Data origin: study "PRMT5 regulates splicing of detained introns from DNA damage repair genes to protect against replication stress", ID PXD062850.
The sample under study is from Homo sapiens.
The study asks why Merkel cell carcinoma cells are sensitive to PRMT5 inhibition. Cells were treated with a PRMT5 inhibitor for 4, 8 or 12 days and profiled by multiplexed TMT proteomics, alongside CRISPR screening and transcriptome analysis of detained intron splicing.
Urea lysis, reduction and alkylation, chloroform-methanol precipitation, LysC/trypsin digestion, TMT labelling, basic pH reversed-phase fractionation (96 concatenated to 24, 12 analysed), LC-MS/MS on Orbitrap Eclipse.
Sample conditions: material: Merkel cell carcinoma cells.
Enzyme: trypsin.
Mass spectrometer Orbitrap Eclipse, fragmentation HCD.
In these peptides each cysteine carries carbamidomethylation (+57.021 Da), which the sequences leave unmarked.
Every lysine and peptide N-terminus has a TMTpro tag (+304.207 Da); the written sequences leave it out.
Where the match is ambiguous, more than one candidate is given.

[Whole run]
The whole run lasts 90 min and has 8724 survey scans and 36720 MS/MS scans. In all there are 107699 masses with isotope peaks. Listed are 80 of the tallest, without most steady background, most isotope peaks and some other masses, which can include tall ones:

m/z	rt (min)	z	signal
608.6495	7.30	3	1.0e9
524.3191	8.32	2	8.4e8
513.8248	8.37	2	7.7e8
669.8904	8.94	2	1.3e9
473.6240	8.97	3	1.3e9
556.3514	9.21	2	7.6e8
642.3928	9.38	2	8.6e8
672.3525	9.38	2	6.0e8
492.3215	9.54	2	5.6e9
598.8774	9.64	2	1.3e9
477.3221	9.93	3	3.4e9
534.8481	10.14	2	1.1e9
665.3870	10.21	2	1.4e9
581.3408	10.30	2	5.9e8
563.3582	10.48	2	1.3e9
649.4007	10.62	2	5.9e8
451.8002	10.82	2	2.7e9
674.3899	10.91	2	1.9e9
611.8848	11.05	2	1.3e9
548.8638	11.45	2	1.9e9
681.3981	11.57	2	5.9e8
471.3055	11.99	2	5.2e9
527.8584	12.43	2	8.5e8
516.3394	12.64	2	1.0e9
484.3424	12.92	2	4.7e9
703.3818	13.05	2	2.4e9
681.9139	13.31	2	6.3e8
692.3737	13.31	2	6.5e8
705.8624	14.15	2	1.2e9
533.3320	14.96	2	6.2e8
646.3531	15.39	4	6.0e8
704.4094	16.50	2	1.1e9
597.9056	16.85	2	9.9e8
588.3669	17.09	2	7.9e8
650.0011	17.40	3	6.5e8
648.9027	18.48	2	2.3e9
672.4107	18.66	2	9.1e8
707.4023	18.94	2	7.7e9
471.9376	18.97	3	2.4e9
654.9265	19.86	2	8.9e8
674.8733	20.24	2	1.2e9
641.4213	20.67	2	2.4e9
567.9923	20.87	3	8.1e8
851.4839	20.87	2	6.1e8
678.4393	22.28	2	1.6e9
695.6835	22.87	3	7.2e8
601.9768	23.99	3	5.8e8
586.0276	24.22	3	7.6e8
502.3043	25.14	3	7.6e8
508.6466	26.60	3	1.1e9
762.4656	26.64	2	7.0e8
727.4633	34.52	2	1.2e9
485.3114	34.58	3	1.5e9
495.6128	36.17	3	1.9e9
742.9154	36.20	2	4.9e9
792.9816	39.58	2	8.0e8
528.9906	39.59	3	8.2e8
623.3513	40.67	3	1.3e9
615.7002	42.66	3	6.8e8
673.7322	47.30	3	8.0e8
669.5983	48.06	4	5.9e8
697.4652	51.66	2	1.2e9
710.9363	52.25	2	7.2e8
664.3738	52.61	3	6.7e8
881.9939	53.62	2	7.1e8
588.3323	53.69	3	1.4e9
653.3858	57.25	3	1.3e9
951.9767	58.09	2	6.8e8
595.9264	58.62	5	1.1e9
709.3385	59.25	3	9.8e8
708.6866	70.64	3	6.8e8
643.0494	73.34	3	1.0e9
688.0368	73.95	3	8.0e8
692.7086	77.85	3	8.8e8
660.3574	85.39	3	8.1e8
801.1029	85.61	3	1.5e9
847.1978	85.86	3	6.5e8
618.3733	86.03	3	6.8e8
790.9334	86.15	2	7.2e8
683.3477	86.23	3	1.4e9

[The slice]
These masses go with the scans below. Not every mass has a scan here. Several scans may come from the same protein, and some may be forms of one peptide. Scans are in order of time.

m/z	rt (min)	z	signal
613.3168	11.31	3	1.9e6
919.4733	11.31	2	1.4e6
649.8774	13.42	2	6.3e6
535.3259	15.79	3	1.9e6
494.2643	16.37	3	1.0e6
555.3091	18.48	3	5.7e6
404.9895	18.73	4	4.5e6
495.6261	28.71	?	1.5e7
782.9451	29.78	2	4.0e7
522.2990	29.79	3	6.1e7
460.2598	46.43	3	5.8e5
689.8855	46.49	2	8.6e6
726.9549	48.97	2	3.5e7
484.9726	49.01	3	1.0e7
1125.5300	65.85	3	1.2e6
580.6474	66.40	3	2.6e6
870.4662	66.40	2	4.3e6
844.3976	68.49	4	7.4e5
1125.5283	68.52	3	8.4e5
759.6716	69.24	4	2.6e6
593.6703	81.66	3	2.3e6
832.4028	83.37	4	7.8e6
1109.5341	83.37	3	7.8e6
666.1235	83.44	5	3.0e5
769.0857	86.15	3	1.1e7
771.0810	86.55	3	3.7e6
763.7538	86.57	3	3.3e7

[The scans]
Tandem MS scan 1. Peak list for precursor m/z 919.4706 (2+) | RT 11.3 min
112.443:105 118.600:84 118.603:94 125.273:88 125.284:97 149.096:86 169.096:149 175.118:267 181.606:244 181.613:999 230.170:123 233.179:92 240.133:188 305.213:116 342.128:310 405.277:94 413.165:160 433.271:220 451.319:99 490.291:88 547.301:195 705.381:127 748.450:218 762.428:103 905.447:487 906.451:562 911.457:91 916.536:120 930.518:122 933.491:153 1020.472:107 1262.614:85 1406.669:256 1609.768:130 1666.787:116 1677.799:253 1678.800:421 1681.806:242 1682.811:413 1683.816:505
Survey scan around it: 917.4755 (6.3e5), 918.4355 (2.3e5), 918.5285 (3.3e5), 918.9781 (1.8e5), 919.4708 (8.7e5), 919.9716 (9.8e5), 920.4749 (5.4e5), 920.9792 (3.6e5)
Annotated peaks:
y1: 175.118
y4: 547.301
y7: 905.447
y8: 1020.472
b1: 433.271
b2: 490.291
b4: 705.381
b6: 933.491
a1: 405.277
cleaved tag: 305.213
y7 isotope: 906.451
ID: QGSQIDQTECVIR (secure, 99%)
From: Alpha-N-acetylgalactosaminide alpha-2,6-sialyltransferase 5 (ST6GALNAC5, Q9BVH7)

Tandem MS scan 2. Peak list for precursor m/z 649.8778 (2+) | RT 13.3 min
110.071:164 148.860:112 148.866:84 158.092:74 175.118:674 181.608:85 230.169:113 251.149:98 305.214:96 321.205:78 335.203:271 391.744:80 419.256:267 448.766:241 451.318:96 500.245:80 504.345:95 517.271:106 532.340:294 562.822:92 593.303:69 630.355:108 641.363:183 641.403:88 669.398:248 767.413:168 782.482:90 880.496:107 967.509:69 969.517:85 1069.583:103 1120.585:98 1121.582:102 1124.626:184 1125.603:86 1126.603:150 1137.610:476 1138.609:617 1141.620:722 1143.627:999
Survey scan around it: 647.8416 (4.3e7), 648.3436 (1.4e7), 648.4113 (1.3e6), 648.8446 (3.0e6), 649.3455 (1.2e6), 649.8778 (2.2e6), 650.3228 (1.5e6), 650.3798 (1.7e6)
Annotated peaks:
y1: 175.118
y4: 517.271
y5: 630.355
y6: 767.413
y7: 880.496
b1: 419.256
b2: 532.340
b3: 669.398
b4: 782.482
b4^2: 391.744
b5^2: 448.766
b7: 1124.626
b7^2: 562.822
y1-17: 158.092
y4-17: 500.245
a2: 504.345
a3: 641.403
p-17^2: 641.363
internal IH: 251.149
Imm-H: 110.071
cleaved tag: 305.214
ID: NIHLNLDR (secure, 99%)
From: RNA-binding protein 8A (RBM8A, Q9Y5S9)

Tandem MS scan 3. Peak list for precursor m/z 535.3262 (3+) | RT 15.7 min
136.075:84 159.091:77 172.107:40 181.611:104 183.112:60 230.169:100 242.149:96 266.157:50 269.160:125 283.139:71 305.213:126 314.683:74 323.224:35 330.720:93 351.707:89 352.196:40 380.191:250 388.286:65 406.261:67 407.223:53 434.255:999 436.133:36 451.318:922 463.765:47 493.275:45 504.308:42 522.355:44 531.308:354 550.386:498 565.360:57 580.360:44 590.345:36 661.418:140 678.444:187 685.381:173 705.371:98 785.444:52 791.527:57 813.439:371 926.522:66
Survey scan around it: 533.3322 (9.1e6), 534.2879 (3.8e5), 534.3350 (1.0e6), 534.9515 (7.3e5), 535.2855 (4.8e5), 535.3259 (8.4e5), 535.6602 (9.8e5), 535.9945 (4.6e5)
Annotated peaks:
y1: 451.318
y2: 550.386
y3: 678.444
y4: 791.527
b1: 434.255
b2: 531.308
b4: 685.381
b5: 813.439
b6: 926.522
y3-17: 661.418
a1: 406.261
a5: 785.444
internal QL: 242.149
internal PGQ: 283.139
internal PPGQ: 380.191
internal PPGQL: 493.275
cleaved tag: 305.213
ID: EPPGQLQVK (secure, 99%)
From: Cip1-interacting zinc finger protein (CIZ1, Q9ULV3)

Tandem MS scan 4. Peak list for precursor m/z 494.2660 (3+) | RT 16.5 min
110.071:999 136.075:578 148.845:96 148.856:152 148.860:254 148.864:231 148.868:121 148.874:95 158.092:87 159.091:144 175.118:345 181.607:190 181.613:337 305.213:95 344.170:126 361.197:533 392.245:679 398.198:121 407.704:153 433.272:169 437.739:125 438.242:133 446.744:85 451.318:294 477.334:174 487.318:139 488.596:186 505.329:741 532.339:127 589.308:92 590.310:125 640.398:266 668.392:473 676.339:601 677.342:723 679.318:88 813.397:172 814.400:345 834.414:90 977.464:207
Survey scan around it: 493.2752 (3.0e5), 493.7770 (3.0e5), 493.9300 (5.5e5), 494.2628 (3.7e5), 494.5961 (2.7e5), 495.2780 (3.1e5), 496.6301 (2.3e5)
Annotated peaks:
y1: 175.118
y2: 361.197
y4: 589.308
y5: 676.339
y6: 813.397
b1: 392.245
b2: 505.329
b3: 668.392
b5^2: 446.744
y1-17: 158.092
y2-17: 344.170
y6-18^2: 398.198
b2-18: 487.318
b5-18^2: 437.739
a2: 477.334
a3: 640.398
Imm-H: 110.071
Imm-Y: 136.075
Imm-W: 159.091
cleaved tag: 305.213
b5-18^2 isotope: 438.242
ID: SLYHSVEWR (secure, 99%)
From: Procollagen galactosyltransferase 1 (COLGALT1, Q8NBJ5)

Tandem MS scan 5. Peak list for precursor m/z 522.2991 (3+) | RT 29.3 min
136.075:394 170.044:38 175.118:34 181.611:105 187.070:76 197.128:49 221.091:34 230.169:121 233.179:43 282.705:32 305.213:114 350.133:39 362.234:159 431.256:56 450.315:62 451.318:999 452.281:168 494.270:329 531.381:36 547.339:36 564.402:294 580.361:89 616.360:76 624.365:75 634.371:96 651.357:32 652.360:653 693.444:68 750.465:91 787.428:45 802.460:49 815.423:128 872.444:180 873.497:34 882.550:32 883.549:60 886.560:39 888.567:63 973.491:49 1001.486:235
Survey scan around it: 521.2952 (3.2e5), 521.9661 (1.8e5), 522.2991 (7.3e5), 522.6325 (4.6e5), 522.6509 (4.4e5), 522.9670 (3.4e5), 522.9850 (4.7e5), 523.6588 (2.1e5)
Annotated peaks:
y1: 451.318
y2: 564.402
y2^2: 282.705
y3: 693.444
y4: 750.465
b1: 452.281
b3: 652.360
b4: 815.423
b5: 872.444
b6: 1001.486
a3: 624.365
a4: 787.428
a6: 973.491
internal GE: 187.070
internal YG: 221.091
internal EYG: 350.133
Imm-Y: 136.075
cleaved tag: 305.213
ID: FAEYGEIK (secure, 99%)
From: RNA-binding protein 8A (RBM8A, Q9Y5S9)

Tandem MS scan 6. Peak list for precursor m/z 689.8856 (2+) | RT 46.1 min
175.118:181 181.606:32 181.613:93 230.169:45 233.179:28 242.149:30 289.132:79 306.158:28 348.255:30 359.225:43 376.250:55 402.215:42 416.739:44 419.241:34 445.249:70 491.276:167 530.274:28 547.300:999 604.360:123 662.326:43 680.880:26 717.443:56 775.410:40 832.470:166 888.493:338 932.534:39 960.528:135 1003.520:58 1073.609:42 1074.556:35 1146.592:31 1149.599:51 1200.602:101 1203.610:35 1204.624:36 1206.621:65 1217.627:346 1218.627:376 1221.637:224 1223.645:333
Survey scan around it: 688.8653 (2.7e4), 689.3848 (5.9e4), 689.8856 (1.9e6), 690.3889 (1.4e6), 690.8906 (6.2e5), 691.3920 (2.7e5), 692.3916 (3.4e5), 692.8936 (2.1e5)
Annotated peaks:
y1: 175.118
y2: 306.158
y3: 419.241
y5: 547.300
y6: 662.326
y7: 775.410
y8: 888.493
y9: 1003.520
b1: 376.250
b2: 491.276
b3: 604.360
b4: 717.443
b5: 832.470
b7: 960.528
b8: 1073.609
y2-17: 289.132
y3-17: 402.215
y5-17: 530.274
a1: 348.255
a7: 932.534
p-18^2: 680.880
internal GAL: 242.149
ID: ADILDGALMR (probable, 90%)
From: Mitochondrial inner membrane m-AAA protease component paraplegin (SPG7, Q9UQ90)

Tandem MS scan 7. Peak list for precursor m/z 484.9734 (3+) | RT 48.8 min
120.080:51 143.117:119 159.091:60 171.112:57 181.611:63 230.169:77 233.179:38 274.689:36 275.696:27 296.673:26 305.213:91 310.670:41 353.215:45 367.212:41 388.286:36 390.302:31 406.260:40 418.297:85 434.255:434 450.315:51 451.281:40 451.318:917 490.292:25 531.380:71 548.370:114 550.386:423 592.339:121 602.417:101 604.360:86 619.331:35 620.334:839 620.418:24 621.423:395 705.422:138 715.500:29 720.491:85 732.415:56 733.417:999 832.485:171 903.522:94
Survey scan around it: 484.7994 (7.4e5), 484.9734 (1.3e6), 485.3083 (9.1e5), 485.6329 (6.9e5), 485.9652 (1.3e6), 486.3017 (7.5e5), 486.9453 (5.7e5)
Annotated peaks:
y1: 451.318
y2: 550.386
y2^2: 275.696
y3: 621.423
y4: 720.491
b1: 434.255
b2: 620.334
b3: 733.417
b4: 832.485
b5: 903.522
a1: 406.260
a2: 592.339
a3: 705.422
internal VA-28: 143.117
internal VA: 171.112
Imm-W: 159.091
cleaved tag: 305.213
ID: EWLVAVK (secure, 99%)
From: Procollagen galactosyltransferase 1 (COLGALT1, Q8NBJ5)

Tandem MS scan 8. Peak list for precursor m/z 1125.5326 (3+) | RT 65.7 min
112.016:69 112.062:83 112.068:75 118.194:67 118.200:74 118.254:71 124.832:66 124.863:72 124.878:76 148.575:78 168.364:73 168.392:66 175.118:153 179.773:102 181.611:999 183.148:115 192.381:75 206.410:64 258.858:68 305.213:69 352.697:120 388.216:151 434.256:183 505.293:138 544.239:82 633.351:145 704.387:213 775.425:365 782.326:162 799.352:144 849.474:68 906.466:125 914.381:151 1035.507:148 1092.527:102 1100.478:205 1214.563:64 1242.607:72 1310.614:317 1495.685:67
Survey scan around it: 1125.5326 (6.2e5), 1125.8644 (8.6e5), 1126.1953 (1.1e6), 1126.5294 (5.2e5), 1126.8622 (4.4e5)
Annotated peaks:
y1: 175.118
y5: 799.352
y6: 914.381
y8: 1100.478
y10: 1310.614
y12: 1495.685
b1: 434.256
b2: 505.293
b3: 633.351
b4: 704.387
b5: 775.425
b6: 906.466
b7: 1035.507
b8: 1092.527
y5-17: 782.326
cleaved tag: 305.213
ID: EAQAAMEGLNGQDLM[Oxidation]GQPISVDW[Dioxidation]CFVR (probable, 85%)
From: RNA-binding protein 8A (RBM8A, Q9Y5S9)

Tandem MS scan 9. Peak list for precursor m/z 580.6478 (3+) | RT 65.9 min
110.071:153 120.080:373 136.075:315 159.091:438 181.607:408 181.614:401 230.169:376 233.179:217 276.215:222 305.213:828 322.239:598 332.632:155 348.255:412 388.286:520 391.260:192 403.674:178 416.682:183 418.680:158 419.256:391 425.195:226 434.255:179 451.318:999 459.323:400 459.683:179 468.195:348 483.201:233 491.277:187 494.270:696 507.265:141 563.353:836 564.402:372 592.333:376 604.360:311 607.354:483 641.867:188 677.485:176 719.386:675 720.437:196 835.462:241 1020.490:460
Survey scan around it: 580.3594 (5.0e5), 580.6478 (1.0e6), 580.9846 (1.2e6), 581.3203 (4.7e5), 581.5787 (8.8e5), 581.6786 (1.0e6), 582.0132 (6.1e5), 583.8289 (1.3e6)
Annotated peaks:
y4: 494.270
y5: 607.354
y6: 720.437
y7: 835.462
b1: 434.255
b2: 491.277
b3: 604.360
b4: 719.386
b6: 1020.490
Imm-Y: 136.075
Imm-W: 159.091
cleaved tag: 305.213
ID: EGLDWDLIYVGR (secure, 99%)
From: Procollagen galactosyltransferase 1 (COLGALT1, Q8NBJ5)

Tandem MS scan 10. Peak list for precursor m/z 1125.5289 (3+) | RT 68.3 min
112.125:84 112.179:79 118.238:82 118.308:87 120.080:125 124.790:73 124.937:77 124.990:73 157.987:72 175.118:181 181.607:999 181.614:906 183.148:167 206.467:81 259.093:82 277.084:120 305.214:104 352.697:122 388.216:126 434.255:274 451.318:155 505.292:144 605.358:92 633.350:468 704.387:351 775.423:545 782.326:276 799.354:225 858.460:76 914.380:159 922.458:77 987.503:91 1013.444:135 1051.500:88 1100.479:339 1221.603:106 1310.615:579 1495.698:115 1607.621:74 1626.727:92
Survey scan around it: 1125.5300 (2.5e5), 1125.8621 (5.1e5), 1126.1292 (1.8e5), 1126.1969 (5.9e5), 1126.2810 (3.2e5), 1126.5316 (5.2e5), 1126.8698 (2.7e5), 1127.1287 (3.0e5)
The same precursor as scan 8, but 3 min later. A modification may sit on another residue here, which would move the fragments between the two sites. Shared peaks include that scan's b4, b5, y1, y5, y6, y8, y10 and y12.
Annotated peaks:
y1: 175.118
y5: 799.354
y6: 914.380
y7: 1013.444
y8: 1100.479
y10: 1310.615
y12: 1495.698
y13: 1626.727
b1: 434.255
b2: 505.292
b3: 633.350
b4: 704.387
b5: 775.423
b6: 922.458
b7: 1051.500
b9: 1221.603
y5-17: 782.326
b6-64: 858.460
b7-64: 987.503
a3: 605.358
internal M[Oxidation]E: 277.084
Imm-F: 120.080
cleaved tag: 305.214
ID: EAQAAM[Oxidation]EGLNGQDLMGQPISVDW[Dioxidation]CFVR (probable, 85%)
From: RNA-binding protein 8A (RBM8A, Q9Y5S9)

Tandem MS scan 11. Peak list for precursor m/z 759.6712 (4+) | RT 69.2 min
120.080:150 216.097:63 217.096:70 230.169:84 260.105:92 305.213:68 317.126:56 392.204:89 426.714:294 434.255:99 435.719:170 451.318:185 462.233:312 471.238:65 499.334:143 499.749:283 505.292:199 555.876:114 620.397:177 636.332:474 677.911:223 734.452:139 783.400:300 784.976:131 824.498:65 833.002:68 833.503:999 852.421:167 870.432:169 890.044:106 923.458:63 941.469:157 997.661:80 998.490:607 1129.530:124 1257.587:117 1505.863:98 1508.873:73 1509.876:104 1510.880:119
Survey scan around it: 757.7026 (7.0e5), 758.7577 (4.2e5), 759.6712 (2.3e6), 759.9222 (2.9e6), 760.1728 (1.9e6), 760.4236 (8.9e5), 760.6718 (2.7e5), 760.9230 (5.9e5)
Annotated peaks:
y1: 451.318
y3: 997.661
y3^2: 499.334
y4^2: 555.876
y5^2: 620.397
y6^2: 677.911
y7^2: 734.452
y8^2: 784.976
y9^2: 833.503
y10^2: 890.044
b1: 434.255
b2: 505.292
b3: 636.332
b4: 783.400
b5: 870.432
b6: 941.469
b7: 998.490
b8: 1129.530
b9: 1257.587
y9-18^2: 824.498
b5-18: 852.421
b6-18: 923.458
internal SAG: 216.097
internal MQ: 260.105
internal GMQ: 317.126
Imm-F: 120.080
cleaved tag: 305.213
ID: EAMFSAGMQLPTLDEINKK (secure, 99%)
From: RNA polymerase-associated protein RTF1 homolog (RTF1, Q92541)

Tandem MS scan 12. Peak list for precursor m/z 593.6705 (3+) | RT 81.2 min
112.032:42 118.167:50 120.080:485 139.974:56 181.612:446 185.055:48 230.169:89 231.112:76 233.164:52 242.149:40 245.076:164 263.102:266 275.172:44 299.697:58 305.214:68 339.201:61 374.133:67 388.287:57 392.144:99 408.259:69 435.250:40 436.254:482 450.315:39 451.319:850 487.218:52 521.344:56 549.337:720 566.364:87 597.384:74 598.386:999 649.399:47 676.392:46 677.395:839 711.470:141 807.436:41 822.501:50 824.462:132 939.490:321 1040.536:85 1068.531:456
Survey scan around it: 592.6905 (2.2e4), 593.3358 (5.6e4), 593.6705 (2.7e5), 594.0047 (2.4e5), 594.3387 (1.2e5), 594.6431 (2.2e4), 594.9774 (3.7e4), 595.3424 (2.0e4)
Annotated peaks:
y1: 451.319
y2: 598.386
y2^2: 299.697
y3: 711.470
b1: 436.254
b2: 549.337
b3: 677.395
b4: 824.462
b5: 939.490
b6: 1068.531
y4-18: 822.501
b4-17: 807.436
a1: 408.259
a2: 521.344
a3: 649.399
a6: 1040.536
internal LQ: 242.149
internal DE: 245.076
internal FD: 263.102
internal FDE-18: 374.133
internal FDE: 392.144
Imm-F: 120.080
cleaved tag: 305.214
ID: MLQFDELFK (secure, 99%)
From: Alpha-N-acetylgalactosaminide alpha-2,6-sialyltransferase 5 (ST6GALNAC5, Q9BVH7)

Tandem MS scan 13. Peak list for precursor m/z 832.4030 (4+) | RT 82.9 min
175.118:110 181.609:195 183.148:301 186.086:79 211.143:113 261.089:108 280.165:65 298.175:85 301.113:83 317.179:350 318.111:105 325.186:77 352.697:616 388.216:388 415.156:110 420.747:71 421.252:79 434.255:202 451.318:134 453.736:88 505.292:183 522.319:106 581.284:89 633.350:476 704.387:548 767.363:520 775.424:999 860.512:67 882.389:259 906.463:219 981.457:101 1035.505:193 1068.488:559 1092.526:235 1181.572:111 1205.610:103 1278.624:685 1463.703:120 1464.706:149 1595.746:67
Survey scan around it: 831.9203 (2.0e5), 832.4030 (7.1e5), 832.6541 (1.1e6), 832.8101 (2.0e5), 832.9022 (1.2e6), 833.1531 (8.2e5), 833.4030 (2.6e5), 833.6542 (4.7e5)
Compared with scan 10, this peptide measures about 47.98 Da lighter. Recurring here: scan 10's b1, b2, b3, b4, b5 and y1.
Annotated peaks:
y1: 175.118
y3: 421.252
y4: 581.284
y5: 767.363
y6: 882.389
y7: 981.457
y8: 1068.488
y9: 1181.572
y10: 1278.624
y12: 1463.703
b1: 434.255
b2: 505.292
b3: 633.350
b4: 704.387
b5: 775.424
b6: 906.463
b7: 1035.505
b8: 1092.526
b9: 1205.610
internal PI-28: 183.148
internal GQ: 186.086
internal PI: 211.143
internal ME: 261.089
internal PIS-18: 280.165
internal PIS: 298.175
internal GQD: 301.113
internal MEG: 318.111
internal NGQD: 415.156
y12 isotope: 1464.706
ID: EAQAAMEGLNGQDLMGQPISVDWCFVR (secure, 99%)
From: RNA-binding protein 8A (RBM8A, Q9Y5S9)

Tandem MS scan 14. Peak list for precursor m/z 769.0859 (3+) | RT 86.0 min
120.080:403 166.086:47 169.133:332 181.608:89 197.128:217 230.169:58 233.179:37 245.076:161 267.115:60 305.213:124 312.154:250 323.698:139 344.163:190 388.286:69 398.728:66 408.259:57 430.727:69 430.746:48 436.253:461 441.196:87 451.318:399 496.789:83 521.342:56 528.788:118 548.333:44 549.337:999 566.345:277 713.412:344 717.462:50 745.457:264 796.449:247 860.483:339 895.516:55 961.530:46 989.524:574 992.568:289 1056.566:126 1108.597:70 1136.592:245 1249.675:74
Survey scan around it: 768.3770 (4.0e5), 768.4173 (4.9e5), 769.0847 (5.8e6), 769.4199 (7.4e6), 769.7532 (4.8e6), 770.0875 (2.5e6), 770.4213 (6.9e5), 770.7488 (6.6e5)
Annotated peaks:
y1: 451.318
y2: 566.345
y3: 713.412
y4^2: 430.727
y6: 1056.566
y6^2: 528.788
b1: 436.253
b2: 549.337
b4: 745.457
b5: 860.483
b6: 989.524
b7: 1136.592
b8: 1249.675
y2-18: 548.333
y4-64: 796.449
y4-64^2: 398.728
y5-64: 895.516
y6-64: 992.568
y6-64^2: 496.789
a1: 408.259
a2: 521.342
a4: 717.462
a6: 961.530
a7: 1108.597
internal PV-28: 169.133
internal PV: 197.128
internal DE: 245.076
internal PVD: 312.154
internal PVM[Oxidation]: 344.163
internal PVDE: 441.196
Imm-F: 120.080
cleaved tag: 305.213
ID: MLPVDEFLPVM[Oxidation]FDK (secure, 99%)
From: Procollagen galactosyltransferase 1 (COLGALT1, Q8NBJ5)

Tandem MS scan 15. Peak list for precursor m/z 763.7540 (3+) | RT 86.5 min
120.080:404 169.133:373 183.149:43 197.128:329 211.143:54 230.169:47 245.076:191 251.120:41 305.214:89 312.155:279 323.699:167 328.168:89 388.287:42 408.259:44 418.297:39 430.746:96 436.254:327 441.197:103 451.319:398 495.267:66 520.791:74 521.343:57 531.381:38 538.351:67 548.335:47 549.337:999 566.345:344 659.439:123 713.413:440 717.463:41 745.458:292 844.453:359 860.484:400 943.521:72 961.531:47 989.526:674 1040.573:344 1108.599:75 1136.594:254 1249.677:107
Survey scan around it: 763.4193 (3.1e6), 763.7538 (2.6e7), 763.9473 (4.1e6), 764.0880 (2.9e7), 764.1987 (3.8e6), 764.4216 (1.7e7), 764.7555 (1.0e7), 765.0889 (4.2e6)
Against scan 14, this peptide measures about 16.00 Da lighter. Recurring here: that scan's b4, b5, b6, b7, b8, y1, y2 and y3. Shifted by that mass, divided by the ion's charge: that scan's y6 to 1040.573, y6^2 to 520.791.
Annotated peaks:
y1: 451.319
y2: 566.345
y3: 713.413
y4: 844.453
y5: 943.521
y6: 1040.573
y6^2: 520.791
b1: 436.254
b2: 549.337
b4: 745.458
b5: 860.484
b6: 989.526
b7: 1136.594
b8: 1249.677
y2-18: 548.335
a1: 408.259
a2: 521.343
a4: 717.463
a6: 961.531
a7: 1108.599
internal PV-28: 169.133
internal LP-28: 183.149
internal PV: 197.128
internal LP: 211.143
internal DE: 245.076
internal PVD: 312.155
internal PVM: 328.168
internal PVDE: 441.197
Imm-F: 120.080
cleaved tag: 305.214
ID: MLPVDEFLPVMFDK (secure, 99%)
From: Procollagen galactosyltransferase 1 (COLGALT1, Q8NBJ5)

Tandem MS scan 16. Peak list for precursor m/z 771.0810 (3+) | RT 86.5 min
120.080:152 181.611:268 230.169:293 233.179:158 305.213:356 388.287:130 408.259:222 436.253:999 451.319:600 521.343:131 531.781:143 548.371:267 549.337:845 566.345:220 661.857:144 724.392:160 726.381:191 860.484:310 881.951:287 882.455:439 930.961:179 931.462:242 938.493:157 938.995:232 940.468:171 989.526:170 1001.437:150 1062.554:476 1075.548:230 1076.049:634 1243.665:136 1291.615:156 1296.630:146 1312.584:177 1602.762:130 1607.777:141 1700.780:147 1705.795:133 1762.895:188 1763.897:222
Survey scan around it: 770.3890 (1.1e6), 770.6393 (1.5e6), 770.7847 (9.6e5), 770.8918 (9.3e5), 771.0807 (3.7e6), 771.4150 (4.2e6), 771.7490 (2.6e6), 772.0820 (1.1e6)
Annotated peaks: none made
ID: no peptide assigned

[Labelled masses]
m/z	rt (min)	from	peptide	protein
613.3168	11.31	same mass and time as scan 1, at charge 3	QGSQIDQTECVIR	ST6GALNAC5
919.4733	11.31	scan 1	QGSQIDQTECVIR	ST6GALNAC5
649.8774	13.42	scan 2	NIHLNLDR	RBM8A
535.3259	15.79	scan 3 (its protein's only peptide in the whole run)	EPPGQLQVK	CIZ1 (rests on one peptide)
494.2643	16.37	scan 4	SLYHSVEWR	COLGALT1
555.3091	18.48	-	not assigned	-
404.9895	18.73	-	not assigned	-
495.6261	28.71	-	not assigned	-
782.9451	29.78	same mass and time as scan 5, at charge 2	FAEYGEIK	RBM8A
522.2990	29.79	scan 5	FAEYGEIK	RBM8A
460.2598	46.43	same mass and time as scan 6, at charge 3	ADILDGALMR	SPG7
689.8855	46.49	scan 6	ADILDGALMR	SPG7
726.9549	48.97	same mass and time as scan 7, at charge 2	EWLVAVK	COLGALT1
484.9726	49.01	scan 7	EWLVAVK	COLGALT1
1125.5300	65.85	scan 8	EAQAAMEGLNGQDLM[Oxidation]GQPISVDW[Dioxidation]CFVR	RBM8A
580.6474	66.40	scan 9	EGLDWDLIYVGR	COLGALT1
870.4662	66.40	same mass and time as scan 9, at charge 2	EGLDWDLIYVGR	COLGALT1
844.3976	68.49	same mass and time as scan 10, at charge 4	EAQAAM[Oxidation]EGLNGQDLMGQPISVDW[Dioxidation]CFVR	RBM8A
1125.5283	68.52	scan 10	EAQAAM[Oxidation]EGLNGQDLMGQPISVDW[Dioxidation]CFVR	RBM8A
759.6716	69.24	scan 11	EAMFSAGMQLPTLDEINKK	RTF1
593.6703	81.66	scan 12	MLQFDELFK	ST6GALNAC5
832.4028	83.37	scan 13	EAQAAMEGLNGQDLMGQPISVDWCFVR	RBM8A
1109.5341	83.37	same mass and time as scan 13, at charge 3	EAQAAMEGLNGQDLMGQPISVDWCFVR	RBM8A
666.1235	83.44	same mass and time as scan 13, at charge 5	EAQAAMEGLNGQDLMGQPISVDWCFVR	RBM8A
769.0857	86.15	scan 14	MLPVDEFLPVM[Oxidation]FDK	COLGALT1
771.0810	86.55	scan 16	not assigned	-
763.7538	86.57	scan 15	MLPVDEFLPVMFDK	COLGALT1

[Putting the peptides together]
- Scans 1 and 12: 2 peptides of Alpha-N-acetylgalactosaminide alpha-2,6-sialyltransferase 5 (ST6GALNAC5, Q9BVH7). These scans cover residues 110-122 and 209-217 of its 336 residues.
- Scans 2, 5, 8, 10 and 13: 3 peptides of RNA-binding protein 8A (RBM8A, Q9Y5S9). These scans cover residues 93-108 and 126-152 of its 174 residues.
- Scans 4, 7, 9, 14 and 15: 4 peptides of Procollagen galactosyltransferase 1 (COLGALT1, Q8NBJ5). These scans cover residues 103-118, 458-469 and 518-531 of its 622 residues.